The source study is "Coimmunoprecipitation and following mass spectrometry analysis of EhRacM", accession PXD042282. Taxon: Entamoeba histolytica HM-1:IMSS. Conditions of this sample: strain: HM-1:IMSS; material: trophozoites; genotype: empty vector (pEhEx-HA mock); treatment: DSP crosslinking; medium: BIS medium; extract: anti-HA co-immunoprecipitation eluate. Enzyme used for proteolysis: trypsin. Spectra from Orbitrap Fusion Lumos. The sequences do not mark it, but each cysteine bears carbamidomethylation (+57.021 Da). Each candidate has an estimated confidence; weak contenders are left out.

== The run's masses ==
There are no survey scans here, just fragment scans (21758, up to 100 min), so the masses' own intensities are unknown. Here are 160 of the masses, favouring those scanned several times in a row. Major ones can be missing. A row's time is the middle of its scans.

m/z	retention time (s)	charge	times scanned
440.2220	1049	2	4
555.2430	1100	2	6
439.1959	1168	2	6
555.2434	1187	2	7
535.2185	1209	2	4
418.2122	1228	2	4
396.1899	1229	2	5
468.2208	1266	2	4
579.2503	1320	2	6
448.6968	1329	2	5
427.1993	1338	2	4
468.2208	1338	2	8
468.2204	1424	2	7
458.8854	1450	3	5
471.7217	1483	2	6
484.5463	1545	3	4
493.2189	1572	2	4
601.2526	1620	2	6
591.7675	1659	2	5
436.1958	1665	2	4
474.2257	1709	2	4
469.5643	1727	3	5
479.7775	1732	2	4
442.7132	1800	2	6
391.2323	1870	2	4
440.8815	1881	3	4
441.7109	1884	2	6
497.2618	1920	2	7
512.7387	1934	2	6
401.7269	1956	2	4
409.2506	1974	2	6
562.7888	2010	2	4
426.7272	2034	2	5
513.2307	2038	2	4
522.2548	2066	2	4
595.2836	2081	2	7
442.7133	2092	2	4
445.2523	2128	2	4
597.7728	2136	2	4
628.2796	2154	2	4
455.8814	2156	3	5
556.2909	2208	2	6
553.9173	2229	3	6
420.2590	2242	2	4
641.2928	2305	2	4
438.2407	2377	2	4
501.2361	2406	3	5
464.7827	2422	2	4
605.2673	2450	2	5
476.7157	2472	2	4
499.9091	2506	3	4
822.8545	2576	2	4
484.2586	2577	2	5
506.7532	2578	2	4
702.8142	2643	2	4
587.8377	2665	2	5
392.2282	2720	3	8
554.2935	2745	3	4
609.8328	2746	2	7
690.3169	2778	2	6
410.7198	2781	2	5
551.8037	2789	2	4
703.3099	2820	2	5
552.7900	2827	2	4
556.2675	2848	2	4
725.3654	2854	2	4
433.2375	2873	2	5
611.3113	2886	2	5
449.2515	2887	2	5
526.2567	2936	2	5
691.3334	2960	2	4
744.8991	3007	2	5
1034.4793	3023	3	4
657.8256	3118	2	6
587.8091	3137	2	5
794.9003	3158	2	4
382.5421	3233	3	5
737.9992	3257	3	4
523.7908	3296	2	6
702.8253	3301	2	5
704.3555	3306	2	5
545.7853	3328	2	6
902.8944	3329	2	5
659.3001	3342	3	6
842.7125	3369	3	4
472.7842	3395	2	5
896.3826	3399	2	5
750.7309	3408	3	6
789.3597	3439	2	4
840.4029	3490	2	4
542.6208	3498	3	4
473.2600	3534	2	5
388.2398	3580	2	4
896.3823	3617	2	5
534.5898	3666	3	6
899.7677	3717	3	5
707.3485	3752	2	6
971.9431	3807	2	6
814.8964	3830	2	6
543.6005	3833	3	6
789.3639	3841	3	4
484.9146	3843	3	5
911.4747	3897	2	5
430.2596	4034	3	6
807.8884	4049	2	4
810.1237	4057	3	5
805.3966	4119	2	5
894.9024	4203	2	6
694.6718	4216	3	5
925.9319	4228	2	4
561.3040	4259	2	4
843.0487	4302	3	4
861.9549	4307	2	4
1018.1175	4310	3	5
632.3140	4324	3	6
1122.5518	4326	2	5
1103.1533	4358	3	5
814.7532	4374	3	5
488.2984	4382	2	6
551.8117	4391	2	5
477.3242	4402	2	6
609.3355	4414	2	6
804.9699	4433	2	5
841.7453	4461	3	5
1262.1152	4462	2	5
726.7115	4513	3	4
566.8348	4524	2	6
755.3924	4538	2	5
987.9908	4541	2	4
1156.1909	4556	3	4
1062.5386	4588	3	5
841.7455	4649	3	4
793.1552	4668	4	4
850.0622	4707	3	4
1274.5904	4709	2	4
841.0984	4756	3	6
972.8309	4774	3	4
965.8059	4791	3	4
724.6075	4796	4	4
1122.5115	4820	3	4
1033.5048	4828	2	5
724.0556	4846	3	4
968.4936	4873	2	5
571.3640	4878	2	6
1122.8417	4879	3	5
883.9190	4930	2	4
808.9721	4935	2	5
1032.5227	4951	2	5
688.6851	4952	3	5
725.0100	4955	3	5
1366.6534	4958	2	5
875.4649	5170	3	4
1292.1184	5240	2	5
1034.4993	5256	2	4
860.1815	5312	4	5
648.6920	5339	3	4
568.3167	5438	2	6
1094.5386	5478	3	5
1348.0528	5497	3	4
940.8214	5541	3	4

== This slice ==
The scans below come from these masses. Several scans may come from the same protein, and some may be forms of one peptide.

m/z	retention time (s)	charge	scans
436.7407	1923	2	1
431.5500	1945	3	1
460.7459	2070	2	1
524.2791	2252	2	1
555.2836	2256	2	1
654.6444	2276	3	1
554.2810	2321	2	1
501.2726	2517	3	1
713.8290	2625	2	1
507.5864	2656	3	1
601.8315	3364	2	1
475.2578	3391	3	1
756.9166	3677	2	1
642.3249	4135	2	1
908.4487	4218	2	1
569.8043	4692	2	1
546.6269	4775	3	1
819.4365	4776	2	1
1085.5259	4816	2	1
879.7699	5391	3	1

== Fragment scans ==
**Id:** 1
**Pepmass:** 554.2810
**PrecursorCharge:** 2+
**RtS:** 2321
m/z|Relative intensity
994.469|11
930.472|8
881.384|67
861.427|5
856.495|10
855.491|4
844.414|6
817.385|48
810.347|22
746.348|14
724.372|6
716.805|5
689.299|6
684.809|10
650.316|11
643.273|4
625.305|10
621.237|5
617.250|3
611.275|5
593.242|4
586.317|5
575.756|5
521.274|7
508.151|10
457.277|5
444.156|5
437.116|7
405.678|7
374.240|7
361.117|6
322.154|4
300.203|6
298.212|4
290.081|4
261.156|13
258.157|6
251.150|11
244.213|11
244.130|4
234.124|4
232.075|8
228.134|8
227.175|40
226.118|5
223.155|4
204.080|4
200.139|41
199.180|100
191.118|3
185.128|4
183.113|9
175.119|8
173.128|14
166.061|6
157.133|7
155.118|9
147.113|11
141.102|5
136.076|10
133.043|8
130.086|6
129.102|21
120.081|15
Fragment ions:
147.113 y1
261.156 y2
374.240 y3
521.274 y4
650.316 y5
810.347 y6
405.678 y6 2+
881.384 y7
994.469 y8
227.175 b2
298.212 b3
129.102 y1-H2O
130.086 y1-NH3
244.130 y2-NH3
457.277 y4-CH4SO
586.317 y5-CH4SO
746.348 y6-CH4SO
817.385 y7-CH4SO
930.472 y8-CH4SO
199.180 a2
157.133 int. LA-CO
185.128 int. LA
200.139 int. IN-CO
204.080 int. AC-CO
228.134 int. IN
232.075 int. AC
290.081 int. CE
361.117 int. ACE
437.116 int. CEM[+15.9949]
508.151 int. ACEM[+15.9949]
133.043 Imm-C(cam)
Candidates:
- LLACEM[+15.9949]INK, 99%

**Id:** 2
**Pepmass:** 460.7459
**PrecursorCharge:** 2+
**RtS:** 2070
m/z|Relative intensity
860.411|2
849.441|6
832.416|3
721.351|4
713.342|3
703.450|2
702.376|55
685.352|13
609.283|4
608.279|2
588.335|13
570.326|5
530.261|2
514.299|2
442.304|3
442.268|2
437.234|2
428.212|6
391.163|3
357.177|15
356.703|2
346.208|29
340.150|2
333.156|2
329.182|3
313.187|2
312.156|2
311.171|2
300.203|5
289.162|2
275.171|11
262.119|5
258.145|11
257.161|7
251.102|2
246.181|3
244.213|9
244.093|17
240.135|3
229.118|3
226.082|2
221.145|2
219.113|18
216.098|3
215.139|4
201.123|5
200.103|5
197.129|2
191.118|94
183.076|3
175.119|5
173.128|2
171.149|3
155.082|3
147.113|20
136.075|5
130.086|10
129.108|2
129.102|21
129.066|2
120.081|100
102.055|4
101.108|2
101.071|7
Fragment ions:
147.113 y1
275.171 y2
346.208 y3
588.335 y5
702.376 y6
849.441 y7
219.113 b2
333.156 b3
129.102 y1-H2O
130.086 y1-NH3
257.161 y2-H2O
258.145 y2-NH3
329.182 y3-NH3
442.268 y4-NH3
570.326 y5-H2O
685.352 y6-NH3
832.416 y7-NH3
191.118 a2
200.103 int. AQ
216.098 int. NE-CO
226.082 int. NE-H2O
244.093 int. NE
262.119 int. FN
313.187 int. IAQ
357.177 int. NEI
391.163 int. FNE
428.212 int. NEIA
101.071 Imm-Q
101.108 Imm-K
102.055 Imm-E
120.081 Imm-F
Candidates:
- AFNEIAQK, 99%

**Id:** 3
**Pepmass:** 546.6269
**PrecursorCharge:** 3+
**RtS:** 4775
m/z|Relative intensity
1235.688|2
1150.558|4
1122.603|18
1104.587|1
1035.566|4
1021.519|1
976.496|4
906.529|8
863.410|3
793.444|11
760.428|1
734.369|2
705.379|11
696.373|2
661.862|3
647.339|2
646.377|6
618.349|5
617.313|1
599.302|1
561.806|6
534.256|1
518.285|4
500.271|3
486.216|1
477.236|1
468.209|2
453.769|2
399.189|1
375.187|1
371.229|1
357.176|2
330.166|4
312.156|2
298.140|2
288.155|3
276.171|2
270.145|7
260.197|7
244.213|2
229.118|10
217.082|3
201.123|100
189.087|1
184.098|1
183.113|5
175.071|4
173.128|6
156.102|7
Fragment ions:
260.197 y2
518.285 y4
646.377 y5
793.444 y6
906.529 y7
453.769 y7 2+
1035.566 y8
1122.603 y9
561.806 y9 2+
1235.688 y10
618.349 y10 2+
661.862 y11 2+
705.379 y12 2+
229.118 b2
371.229 y3-H2O
500.271 y4-H2O
1104.587 y9-H2O
696.373 y12-H2O 2+
298.140 b3-H2O
201.123 a2
288.155 a3
175.071 int. SS
189.087 int. SE-CO
217.082 int. SE
276.171 int. FK
312.156 int. ISE-H2O
330.166 int. ISE
375.187 int. SSIS
477.236 int. SELF
534.256 int. FKEE
Candidates:
- DISSISELFKEEIK, 99%

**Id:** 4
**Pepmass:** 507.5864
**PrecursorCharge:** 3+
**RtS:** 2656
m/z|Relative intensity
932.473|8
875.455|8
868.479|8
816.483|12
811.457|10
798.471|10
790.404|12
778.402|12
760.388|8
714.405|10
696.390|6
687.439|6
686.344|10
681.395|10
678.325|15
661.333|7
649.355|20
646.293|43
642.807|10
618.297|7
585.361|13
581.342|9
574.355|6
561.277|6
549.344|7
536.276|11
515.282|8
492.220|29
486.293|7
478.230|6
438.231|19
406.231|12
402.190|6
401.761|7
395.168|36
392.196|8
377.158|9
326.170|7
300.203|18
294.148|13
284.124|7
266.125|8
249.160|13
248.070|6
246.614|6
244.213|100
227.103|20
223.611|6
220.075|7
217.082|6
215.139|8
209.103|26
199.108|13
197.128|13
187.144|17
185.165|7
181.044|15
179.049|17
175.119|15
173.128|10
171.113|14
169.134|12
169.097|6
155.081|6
Fragment ions:
294.148 y2
536.276 y4
649.355 y5
778.402 y6
875.455 y7
438.231 y7 2+
932.473 y8
209.103 b2
266.125 b3
395.168 b4
492.220 b5
246.614 b5 2+
646.293 b7
585.361 y5-CH4SO
714.405 y6-CH4SO
760.388 y6-H2O
811.457 y7-CH4SO
406.231 y7-CH4SO 2+
868.479 y8-CH4SO
377.158 b4-H2O
618.297 a7
284.124 int. GEP
478.230 int. PPGPE
Candidates:
- AHGEPPGPELELM[+15.9949]K, 99%

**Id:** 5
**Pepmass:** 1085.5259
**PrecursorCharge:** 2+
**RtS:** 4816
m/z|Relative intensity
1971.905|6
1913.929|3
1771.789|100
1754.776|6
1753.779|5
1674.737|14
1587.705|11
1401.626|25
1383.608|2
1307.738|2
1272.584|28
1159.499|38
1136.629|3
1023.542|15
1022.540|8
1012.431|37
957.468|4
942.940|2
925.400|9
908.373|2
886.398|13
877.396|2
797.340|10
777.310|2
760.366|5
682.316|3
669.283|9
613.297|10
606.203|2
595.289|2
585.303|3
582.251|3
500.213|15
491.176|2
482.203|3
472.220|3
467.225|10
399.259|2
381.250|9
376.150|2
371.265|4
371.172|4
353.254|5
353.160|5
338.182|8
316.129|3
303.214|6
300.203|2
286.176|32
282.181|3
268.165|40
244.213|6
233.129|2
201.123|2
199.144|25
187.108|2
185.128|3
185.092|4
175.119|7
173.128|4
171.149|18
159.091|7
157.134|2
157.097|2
Fragment ions:
175.119 y1
338.182 y2
467.225 y3
582.251 y4
669.283 y5
797.340 y6
925.400 y7
1012.431 y8
1159.499 y9
1272.584 y10
1401.626 y11
1587.705 y12
1674.737 y13
1771.789 y14
886.398 y14 2+
942.940 y15 2+
1971.905 y16
199.144 b2
286.176 b3
399.259 b4
908.373 y7-NH3
1383.608 y11-H2O
1753.779 y14-H2O
1754.776 y14-NH3
877.396 y14-H2O 2+
268.165 b3-H2O
381.250 b4-H2O
171.149 a2
371.265 a4
157.097 int. PS-CO
173.128 int. SL-CO
185.092 int. PS
187.108 int. VS
201.123 int. SL
316.129 int. WE
353.160 int. PSW-H2O
371.172 int. PSW
500.213 int. PSWE
613.297 int. PSWEL
760.366 int. PSWELF
159.091 Imm-W
Candidates:
- VVSLPSWELFSQQSDEYR, 99%

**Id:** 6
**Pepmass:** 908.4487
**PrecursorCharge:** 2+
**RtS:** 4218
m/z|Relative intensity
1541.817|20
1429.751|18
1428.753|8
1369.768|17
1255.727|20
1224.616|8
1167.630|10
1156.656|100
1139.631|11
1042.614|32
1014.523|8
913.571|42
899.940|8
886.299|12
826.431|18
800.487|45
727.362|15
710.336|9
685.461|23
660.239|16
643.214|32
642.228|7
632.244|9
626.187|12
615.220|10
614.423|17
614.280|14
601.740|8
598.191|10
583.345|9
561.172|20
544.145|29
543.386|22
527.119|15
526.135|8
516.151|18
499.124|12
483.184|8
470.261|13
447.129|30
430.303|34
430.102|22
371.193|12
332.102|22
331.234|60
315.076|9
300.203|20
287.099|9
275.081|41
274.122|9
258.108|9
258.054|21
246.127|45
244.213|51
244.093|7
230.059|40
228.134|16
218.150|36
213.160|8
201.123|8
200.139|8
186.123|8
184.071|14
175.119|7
Fragment ions:
218.150 y2
331.234 y3
430.303 y4
543.386 y5
614.423 y6
685.461 y7
800.487 y8
913.571 y9
1042.614 y10
1156.656 y11
1255.727 y12
1369.768 y13
1541.817 y15
275.081 b2
332.102 b3
447.129 b4
561.172 b5
660.239 b6
200.139 y2-H2O
201.123 y2-NH3
1139.631 y11-NH3
258.054 b2-NH3
315.076 b3-NH3
430.102 b4-NH3
544.145 b5-NH3
642.228 b6-H2O
643.214 b6-NH3
886.299 b8-NH3
632.244 a6
899.940 precursor-NH3 2+
213.160 int. LV
244.093 int. NE
258.108 int. DAA
287.099 int. NGD
371.193 int. IDAA
Candidates:
- CNGDNVNEIDAALVLAK, 99%

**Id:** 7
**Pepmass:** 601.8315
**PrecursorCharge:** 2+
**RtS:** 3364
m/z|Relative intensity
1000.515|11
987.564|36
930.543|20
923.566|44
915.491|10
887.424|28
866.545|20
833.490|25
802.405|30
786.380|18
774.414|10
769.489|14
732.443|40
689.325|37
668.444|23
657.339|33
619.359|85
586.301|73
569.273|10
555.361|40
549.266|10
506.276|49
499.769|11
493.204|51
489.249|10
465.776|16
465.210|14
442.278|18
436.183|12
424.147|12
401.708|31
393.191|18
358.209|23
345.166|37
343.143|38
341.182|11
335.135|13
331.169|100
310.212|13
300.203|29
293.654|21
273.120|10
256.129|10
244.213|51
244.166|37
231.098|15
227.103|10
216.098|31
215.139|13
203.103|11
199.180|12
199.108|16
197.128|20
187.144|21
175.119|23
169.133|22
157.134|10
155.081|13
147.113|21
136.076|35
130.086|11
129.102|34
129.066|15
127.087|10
Fragment ions:
175.119 y1
393.191 y3
506.276 y4
619.359 y5
732.443 y6
833.490 y7
930.543 y8
465.776 y8 2+
987.564 y9
216.098 b2
273.120 b3
442.278 y4-CH4SO
489.249 y4-NH3
555.361 y5-CH4SO
668.444 y6-CH4SO
358.209 y6-NH3 2+
769.489 y7-CH4SO
866.545 y8-CH4SO
923.566 y9-CH4SO
256.129 int. GPT
Candidates:
- TNGPTLLIM[+15.9949]AR, 99%

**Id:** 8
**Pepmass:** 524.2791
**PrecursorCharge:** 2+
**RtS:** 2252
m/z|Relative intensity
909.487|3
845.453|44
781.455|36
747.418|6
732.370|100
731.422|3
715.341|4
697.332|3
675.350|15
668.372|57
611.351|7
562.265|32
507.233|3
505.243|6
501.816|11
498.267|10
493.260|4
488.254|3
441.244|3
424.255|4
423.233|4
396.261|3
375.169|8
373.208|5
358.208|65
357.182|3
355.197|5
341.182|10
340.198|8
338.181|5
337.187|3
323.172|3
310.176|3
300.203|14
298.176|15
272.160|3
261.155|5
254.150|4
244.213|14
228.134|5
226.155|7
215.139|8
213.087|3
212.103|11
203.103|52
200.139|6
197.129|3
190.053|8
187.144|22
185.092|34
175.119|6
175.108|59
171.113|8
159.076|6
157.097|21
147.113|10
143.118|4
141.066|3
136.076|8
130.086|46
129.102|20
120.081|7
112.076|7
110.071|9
Fragment ions:
147.113 y1
261.155 y2
358.208 y3
505.243 y4
562.265 y5
675.350 y6
338.181 y6 2+
732.370 y7
845.453 y8
423.233 y8 2+
203.103 b2
373.208 b4
129.102 y1-H2O
130.086 y1-NH3
340.198 y3-H2O
341.182 y3-NH3
441.244 y4-CH4SO
498.267 y5-CH4SO
611.351 y6-CH4SO
668.372 y7-CH4SO
715.341 y7-NH3
781.455 y8-CH4SO
185.092 b2-H2O
298.176 b3-H2O
355.197 b4-H2O
175.108 a2
143.118 int. IG-CO
171.113 int. IG
187.144 int. TI-CO
197.129 int. TI-H2O
212.103 int. PN
215.139 int. TI
228.134 int. GLG
254.150 int. TIG-H2O
272.160 int. TIG
375.169 int. GLGM[+15.9949]
Candidates:
- TTIGLGM[+15.9949]PNK, 99%

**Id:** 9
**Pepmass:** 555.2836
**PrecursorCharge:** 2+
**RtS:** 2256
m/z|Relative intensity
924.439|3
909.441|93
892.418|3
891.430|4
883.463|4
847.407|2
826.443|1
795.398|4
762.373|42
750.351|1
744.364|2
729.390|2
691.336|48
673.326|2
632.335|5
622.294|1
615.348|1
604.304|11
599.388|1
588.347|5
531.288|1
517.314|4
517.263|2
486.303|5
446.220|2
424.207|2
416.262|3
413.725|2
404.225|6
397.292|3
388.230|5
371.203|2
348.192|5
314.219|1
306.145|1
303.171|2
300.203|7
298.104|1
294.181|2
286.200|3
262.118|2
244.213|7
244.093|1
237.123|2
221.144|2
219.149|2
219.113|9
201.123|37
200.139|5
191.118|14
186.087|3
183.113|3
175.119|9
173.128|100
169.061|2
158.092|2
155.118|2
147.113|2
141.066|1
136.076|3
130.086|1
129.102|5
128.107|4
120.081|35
Fragment ions:
175.119 y1
388.230 y3
604.304 y5
691.336 y6
762.373 y7
909.441 y8
201.123 b2
348.192 b3
158.092 y1-NH3
371.203 y3-NH3
673.326 y6-H2O
744.364 y7-H2O
891.430 y8-H2O
892.418 y8-NH3
446.220 y8-H2O 2+
183.113 b2-H2O
173.128 a2
191.118 int. FA-CO
219.113 int. FA
244.093 int. EN
306.145 int. FAS
120.081 Imm-F
Candidates:
- TVFASSENVR, 99%

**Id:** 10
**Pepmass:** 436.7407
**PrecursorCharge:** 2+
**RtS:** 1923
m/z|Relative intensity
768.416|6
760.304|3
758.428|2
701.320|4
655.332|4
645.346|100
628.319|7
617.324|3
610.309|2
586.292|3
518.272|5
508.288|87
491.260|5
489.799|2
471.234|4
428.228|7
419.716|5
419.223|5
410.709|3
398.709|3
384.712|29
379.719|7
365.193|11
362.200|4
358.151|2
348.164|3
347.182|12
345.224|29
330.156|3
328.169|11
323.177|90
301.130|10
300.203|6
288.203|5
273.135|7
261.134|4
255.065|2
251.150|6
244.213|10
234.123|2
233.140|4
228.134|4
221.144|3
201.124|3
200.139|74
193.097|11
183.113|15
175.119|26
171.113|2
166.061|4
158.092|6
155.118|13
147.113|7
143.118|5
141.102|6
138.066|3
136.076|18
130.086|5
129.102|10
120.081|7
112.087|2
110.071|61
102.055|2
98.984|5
Fragment ions:
175.119 y1
288.203 y2
345.224 y3
508.288 y4
645.346 y5
323.177 y5 2+
758.428 y6
379.719 y6 2+
228.134 b2
365.193 b3
158.092 y1-NH3
491.260 y4-NH3
628.319 y5-NH3
347.182 b3-H2O
348.164 b3-NH3
200.139 a2
428.228 precursor-NH3 2+
143.118 int. GI-CO
171.113 int. GI
251.150 int. IH
273.135 int. HY-CO
301.130 int. HY
358.151 int. HYG
471.234 int. IHYG
110.071 Imm-H
112.087 Imm-R-NH3
136.076 Imm-Y
Candidates:
- NIHYGIR, 99%

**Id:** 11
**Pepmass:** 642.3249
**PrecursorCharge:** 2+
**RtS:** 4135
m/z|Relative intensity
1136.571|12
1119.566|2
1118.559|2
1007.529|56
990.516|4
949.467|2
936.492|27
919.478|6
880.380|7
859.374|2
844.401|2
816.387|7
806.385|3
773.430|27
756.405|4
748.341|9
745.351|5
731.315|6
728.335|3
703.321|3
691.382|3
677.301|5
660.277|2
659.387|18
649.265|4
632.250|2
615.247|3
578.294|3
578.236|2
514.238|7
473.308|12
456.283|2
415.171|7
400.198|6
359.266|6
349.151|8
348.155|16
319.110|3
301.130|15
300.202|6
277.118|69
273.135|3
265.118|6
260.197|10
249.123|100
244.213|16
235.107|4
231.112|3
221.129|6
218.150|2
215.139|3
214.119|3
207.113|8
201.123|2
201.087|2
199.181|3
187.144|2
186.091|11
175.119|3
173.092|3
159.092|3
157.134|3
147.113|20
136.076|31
Fragment ions:
147.113 y1
260.197 y2
359.266 y3
473.308 y4
659.387 y5
773.430 y6
936.492 y7
1007.529 y8
1136.571 y9
277.118 b2
348.155 b3
456.283 y4-NH3
756.405 y6-NH3
1118.559 y9-H2O
249.123 a2
173.092 int. EA-CO
201.087 int. EA
207.113 int. AY-CO
214.119 int. NV
235.107 int. AY
273.135 int. NW-CO
301.130 int. NW
349.151 int. AYN
400.198 int. WNV
415.171 int. NWN
514.238 int. NWNV
578.236 int. YNWN
136.076 Imm-Y
159.092 Imm-W
1119.566 y9-H2O M+1
Candidates:
- FEAYNWNVLK, 99%

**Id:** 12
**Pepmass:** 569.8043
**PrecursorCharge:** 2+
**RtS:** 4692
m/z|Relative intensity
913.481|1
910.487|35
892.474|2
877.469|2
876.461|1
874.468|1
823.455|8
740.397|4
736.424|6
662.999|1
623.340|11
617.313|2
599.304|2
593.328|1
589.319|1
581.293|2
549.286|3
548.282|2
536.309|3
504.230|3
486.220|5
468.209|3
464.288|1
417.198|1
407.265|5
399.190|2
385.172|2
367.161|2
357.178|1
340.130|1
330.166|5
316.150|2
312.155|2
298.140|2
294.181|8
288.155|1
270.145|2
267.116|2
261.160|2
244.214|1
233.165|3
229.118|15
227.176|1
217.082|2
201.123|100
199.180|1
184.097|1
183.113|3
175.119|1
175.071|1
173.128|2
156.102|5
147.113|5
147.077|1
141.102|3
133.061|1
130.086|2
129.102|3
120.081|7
Against scan 3, the neutral mass is about 499.26 Da lighter. The peaks in common include that scan's b2. Shifted by that mass: scan 3's y5 to 147.113 (y1 here), y6 to 294.181 (y2 here), y7 to 407.265 (y3 here), y8 to 536.309 (y4 here), y9 to 623.340 (y5 here).
Fragment ions:
147.113 y1
294.181 y2
407.265 y3
536.309 y4
623.340 y5
736.424 y6
823.455 y7
910.487 y8
229.118 b2
316.150 b3
129.102 y1-H2O
130.086 y1-NH3
892.474 y8-H2O
298.140 b3-H2O
385.172 b4-H2O
201.123 a2
288.155 a3
147.077 int. SS-CO
175.071 int. SS
217.082 int. SE
233.165 int. LF-CO
261.160 int. LF
312.155 int. ISE-H2O
330.166 int. ISE
417.198 int. SISE
120.081 Imm-F
Candidates:
- DISSISELFK, 99%

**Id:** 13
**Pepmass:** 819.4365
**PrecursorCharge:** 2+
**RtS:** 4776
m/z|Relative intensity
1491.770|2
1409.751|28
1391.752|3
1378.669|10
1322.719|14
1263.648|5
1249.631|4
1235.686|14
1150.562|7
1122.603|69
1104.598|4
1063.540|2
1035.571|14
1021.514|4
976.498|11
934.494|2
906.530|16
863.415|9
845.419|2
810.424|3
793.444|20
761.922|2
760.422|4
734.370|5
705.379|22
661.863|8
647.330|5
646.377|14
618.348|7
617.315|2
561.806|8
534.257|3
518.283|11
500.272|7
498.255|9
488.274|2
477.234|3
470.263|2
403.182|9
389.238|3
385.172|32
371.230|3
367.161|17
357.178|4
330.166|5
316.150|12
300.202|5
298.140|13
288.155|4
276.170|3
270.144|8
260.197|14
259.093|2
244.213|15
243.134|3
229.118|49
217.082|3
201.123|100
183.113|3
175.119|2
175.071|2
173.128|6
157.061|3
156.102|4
The same neutral mass as scan 3, in a different charge state and at about the same time. The peaks in common include that scan's y7, y8, y9, y9 2+, y10, y10 2+, y11 2+ and y12 2+.
Fragment ions:
260.197 y2
389.238 y3
518.283 y4
646.377 y5
793.444 y6
906.530 y7
1035.571 y8
1122.603 y9
561.806 y9 2+
1235.686 y10
618.348 y10 2+
1322.719 y11
661.863 y11 2+
1409.751 y12
705.379 y12 2+
761.922 y13 2+
229.118 b2
316.150 b3
403.182 b4
845.419 b8
1249.631 b11
1378.669 b12
371.230 y3-H2O
500.272 y4-H2O
1104.598 y9-H2O
1391.752 y12-H2O
298.140 b3-H2O
385.172 b4-H2O
498.255 b5-H2O
201.123 a2
288.155 a3
810.424 precursor-H2O 2+
157.061 int. SS-H2O
175.071 int. SS
217.082 int. SE
243.134 int. EL
259.093 int. EE
276.170 int. FK
330.166 int. ISE
477.234 int. SELF
534.257 int. FKEE
Candidates:
- DISSISELFKEEIK, 99%

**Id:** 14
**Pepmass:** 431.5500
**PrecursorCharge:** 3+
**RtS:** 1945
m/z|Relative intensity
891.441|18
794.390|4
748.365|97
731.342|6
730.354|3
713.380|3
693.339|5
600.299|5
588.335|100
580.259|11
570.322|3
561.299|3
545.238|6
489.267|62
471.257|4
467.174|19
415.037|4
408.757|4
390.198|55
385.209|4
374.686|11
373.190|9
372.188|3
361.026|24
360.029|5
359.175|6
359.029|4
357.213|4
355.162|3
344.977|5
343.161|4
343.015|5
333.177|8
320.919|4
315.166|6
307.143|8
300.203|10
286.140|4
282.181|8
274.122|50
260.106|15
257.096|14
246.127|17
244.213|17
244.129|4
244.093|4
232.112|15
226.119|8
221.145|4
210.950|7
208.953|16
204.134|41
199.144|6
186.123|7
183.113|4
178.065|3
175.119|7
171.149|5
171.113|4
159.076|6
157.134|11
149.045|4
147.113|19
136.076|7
Fragment ions:
147.113 y1
307.143 y2
467.174 y3
580.259 y4
693.339 y5
794.390 y6
891.441 y7
159.076 b2
600.299 b6
713.380 b7
Candidates:
- ASDKPTLICCK, 90%
Probable second peptide in the scan: ICVVGEGK/2 at m/z 431.23, with y2 204.134, b2 274.122, y3 333.177, b3 373.190, y4 390.198, y5 489.267, y6 588.335, y7 748.365

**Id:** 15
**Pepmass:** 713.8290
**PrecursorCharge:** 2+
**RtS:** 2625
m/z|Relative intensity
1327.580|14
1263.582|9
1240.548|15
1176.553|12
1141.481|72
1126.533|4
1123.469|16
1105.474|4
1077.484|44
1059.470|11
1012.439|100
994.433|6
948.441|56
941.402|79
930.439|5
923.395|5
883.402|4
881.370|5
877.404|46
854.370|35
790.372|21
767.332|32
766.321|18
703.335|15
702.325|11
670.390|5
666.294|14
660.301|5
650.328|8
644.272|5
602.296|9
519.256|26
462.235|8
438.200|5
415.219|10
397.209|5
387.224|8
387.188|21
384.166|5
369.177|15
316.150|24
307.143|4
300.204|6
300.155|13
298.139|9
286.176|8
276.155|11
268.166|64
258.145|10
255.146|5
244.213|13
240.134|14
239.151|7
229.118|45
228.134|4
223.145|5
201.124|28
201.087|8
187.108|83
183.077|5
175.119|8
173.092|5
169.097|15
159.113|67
Fragment ions:
276.155 y2
462.235 y3
519.256 y4
666.294 y5
767.332 y6
854.370 y7
941.402 y8
1012.439 y9
1141.481 y10
1240.548 y11
1327.580 y12
187.108 b2
286.176 b3
415.219 b4
258.145 y2-H2O
602.296 y5-CH4SO
703.335 y6-CH4SO
790.372 y7-CH4SO
877.404 y8-CH4SO
923.395 y8-H2O
948.441 y9-CH4SO
994.433 y9-H2O
1077.484 y10-CH4SO
1123.469 y10-H2O
1176.553 y11-CH4SO
1263.582 y12-CH4SO
169.097 b2-H2O
268.166 b3-H2O
397.209 b4-H2O
159.113 a2
387.224 a4
173.092 int. EA-CO
183.077 int. EA-H2O
201.087 int. EA
201.124 int. VE-CO
229.118 int. VE
298.139 int. SVE-H2O
300.155 int. VEA
316.150 int. SVE
387.188 int. SVEA
Candidates:
- VSVEASSTM[+15.9949]GWEK, 99%

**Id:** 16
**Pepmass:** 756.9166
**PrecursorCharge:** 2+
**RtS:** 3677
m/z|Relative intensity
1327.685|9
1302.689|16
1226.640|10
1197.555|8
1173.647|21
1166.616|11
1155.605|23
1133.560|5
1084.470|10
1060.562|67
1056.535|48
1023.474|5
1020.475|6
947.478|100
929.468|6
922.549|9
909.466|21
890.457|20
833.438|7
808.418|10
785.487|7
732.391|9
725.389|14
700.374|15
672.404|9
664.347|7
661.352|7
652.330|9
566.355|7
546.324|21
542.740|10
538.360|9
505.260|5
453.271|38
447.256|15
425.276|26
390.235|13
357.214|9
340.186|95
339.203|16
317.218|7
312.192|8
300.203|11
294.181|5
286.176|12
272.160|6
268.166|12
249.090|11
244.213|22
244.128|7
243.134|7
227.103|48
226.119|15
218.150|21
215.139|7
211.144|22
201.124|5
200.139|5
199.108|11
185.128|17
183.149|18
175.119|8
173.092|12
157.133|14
Fragment ions:
390.235 y4
447.256 y5
546.324 y6
661.352 y7
732.391 y8
833.438 y9
890.457 y10
947.478 y11
1060.562 y12
1173.647 y13
1302.689 y14
700.374 y15 2+
211.144 b2
340.186 b3
453.271 b4
566.355 b5
929.468 y11-H2O
183.149 a2
312.192 a3
425.276 a4
538.360 a5
173.092 int. TA
199.108 int. PE-CO
215.139 int. EI-CO
226.119 int. GSV-H2O
227.103 int. PE
243.134 int. EI
244.128 int. GSV
Candidates:
- LPEIIGGTADVGGSVK, 99%

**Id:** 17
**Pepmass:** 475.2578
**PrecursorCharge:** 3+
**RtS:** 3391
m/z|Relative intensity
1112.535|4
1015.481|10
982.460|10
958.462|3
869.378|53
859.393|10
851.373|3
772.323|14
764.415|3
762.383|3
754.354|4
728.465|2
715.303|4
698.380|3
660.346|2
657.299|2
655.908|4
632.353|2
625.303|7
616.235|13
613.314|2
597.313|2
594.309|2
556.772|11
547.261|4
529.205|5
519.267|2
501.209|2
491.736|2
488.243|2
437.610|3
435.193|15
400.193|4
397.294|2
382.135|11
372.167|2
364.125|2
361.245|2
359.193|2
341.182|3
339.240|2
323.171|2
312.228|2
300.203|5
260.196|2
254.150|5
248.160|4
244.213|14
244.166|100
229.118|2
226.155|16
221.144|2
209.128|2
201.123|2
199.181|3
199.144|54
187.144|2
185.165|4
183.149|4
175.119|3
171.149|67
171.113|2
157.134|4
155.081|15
Fragment ions:
244.166 y2
359.193 y3
859.393 y7
958.462 y8
1015.481 y9
1112.535 y10
556.772 y10 2+
613.314 y11 2+
199.144 b2
312.228 b3
226.155 y2-H2O
341.182 y3-H2O
754.354 y6-H2O
171.149 a2
155.081 int. PG
254.150 int. PGV
364.125 int. HED-H2O
372.167 int. SFH
382.135 int. HED
501.209 int. SFHE
529.205 int. FHED
Candidates:
- VVLPGVSFHEDPK, 99%

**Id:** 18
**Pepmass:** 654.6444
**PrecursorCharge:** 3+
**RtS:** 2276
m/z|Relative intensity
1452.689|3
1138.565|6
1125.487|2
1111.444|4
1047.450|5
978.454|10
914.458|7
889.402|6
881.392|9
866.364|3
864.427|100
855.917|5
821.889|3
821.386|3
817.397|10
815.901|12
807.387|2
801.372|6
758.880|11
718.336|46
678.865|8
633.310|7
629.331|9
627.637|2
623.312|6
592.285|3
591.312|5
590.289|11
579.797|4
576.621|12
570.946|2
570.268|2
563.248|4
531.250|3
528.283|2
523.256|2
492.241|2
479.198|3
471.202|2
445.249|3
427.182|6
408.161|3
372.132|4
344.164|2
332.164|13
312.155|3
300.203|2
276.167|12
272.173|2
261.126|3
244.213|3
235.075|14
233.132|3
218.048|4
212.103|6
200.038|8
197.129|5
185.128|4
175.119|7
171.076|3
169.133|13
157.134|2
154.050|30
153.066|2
Fragment ions:
175.119 y1
276.167 y2
590.289 y5
889.402 y8
523.256 y9 2+
579.797 y10 2+
629.331 y11 2+
678.865 y12 2+
758.880 y13 2+
815.901 y14 2+
864.427 y15 2+
576.621 y15 3+
235.075 b2
807.387 y14-NH3 2+
855.917 y15-NH3 2+
171.076 b2-CH4SO
633.310 precursor-CH4SO 3+
212.103 int. PN
372.132 int. PNC
471.202 int. PNCV
570.268 int. PNCVV
Candidates:
- SM[+15.9949]PNCVVIRPSDANETR, 99%
Probable second peptide in the scan: LAM[+15.9949]IM[+15.9949]PETSER/2 at m/z 655.31, with b2 185.128, b3 332.164, b4 445.249, y4 492.241, b5 592.285, y6 718.336, y8 978.454, y9 1125.487

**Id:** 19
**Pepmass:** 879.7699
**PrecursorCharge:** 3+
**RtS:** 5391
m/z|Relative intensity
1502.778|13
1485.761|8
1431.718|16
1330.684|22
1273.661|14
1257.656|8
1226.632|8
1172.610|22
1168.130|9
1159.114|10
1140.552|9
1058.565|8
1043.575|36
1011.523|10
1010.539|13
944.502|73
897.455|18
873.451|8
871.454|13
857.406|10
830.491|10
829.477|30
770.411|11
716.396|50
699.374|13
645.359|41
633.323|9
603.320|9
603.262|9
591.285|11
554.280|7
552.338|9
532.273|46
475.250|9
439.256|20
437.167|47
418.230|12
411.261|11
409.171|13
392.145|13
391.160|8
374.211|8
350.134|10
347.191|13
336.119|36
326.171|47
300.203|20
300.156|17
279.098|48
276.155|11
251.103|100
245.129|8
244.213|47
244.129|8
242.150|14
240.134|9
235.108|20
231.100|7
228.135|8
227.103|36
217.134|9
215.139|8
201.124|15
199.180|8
Fragment ions:
276.155 y2
347.191 y3
418.230 y4
532.273 y5
645.359 y6
716.396 y7
829.477 y8
944.502 y9
1043.575 y10
1172.610 y11
1273.661 y12
1330.684 y13
1431.718 y14
1502.778 y15
279.098 b2
336.119 b3
437.167 b4
699.374 y7-NH3
857.406 b8-H2O
251.103 a2
409.171 a4
227.103 int. PE
228.135 int. IN
231.100 int. TE
300.156 int. DIA
326.171 int. PEV
374.211 int. ILM[+15.9949]
439.256 int. PEVI
552.338 int. PEVIL
Candidates:
- DYGTPEVILM[+15.9949]ATGTEVDIAINAAEK, 99%

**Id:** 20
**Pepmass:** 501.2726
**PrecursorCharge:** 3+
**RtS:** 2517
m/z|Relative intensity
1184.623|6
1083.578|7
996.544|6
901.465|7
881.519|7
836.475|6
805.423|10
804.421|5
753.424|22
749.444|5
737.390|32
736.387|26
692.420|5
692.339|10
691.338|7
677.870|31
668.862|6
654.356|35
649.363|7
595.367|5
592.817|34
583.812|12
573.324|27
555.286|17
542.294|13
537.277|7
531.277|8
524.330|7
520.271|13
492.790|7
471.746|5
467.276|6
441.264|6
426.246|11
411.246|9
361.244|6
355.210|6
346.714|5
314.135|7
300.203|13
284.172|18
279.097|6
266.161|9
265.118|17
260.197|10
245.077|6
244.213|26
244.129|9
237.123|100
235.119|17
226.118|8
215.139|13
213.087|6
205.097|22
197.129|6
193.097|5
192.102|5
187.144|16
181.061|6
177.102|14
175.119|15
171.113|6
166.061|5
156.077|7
Fragment ions:
284.172 y2
355.210 y3
426.246 y4
555.286 y5
654.356 y6
753.424 y7
881.519 y8
441.264 y8 2+
996.544 y9
1083.578 y10
542.294 y10 2+
1184.623 y11
592.817 y11 2+
649.363 y12 2+
677.870 y13 2+
205.097 b2
266.161 y2-H2O
537.277 y5-H2O
583.812 y11-H2O 2+
668.862 y13-H2O 2+
177.102 a2
Candidates:
- FGITSDKVVEAAHK, 99%

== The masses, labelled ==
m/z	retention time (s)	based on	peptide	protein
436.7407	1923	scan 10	NIHYGIR	transketolase (C4M818)
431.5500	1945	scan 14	ASDKPTLICCK	transketolase (C4M818)
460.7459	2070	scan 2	AFNEIAQK	transketolase (C4M818)
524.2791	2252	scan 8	TTIGLGM[+15.9949]PNK	transketolase (C4M818)
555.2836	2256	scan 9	TVFASSENVR	transketolase (C4M818)
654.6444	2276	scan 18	SM[+15.9949]PNCVVIRPSDANETR	transketolase (C4M818)
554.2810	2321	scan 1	LLACEM[+15.9949]INK	transketolase (C4M818)
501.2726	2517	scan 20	FGITSDKVVEAAHK	transketolase (C4M818)
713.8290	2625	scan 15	VSVEASSTM[+15.9949]GWEK	transketolase (C4M818)
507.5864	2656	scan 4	AHGEPPGPELELM[+15.9949]K	transketolase (C4M818)
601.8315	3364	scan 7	TNGPTLLIM[+15.9949]AR	transketolase (C4M818)
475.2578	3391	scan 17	VVLPGVSFHEDPK	transketolase (C4M818)
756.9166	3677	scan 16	LPEIIGGTADVGGSVK	transketolase (C4M818)
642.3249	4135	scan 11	FEAYNWNVLK	transketolase (C4M818)
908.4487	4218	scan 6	CNGDNVNEIDAALVLAK	transketolase (C4M818)
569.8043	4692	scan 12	DISSISELFK	transketolase (C4M818)
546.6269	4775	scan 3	DISSISELFKEEIK	transketolase (C4M818)
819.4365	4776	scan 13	DISSISELFKEEIK	transketolase (C4M818)
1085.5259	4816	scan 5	VVSLPSWELFSQQSDEYR	transketolase (C4M818)
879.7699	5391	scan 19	DYGTPEVILM[+15.9949]ATGTEVDIAINAAEK	transketolase (C4M818)

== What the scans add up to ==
- Scans 1, 2, 3, 4, 5, 6, 7, 8, 9, 10, 11, 12, 13, 14, 15, 16, 17, 18, 19 and 20: 19 peptides of transketolase (EHI_002160, C4M818). These scans cover residues 13-21, 205-252, 258-271, 329-342, 357-393, 396-402, 476-492, 502-512, 521-530, 538-562, 572-589, 601-613 and 640-653 of its 661 residues.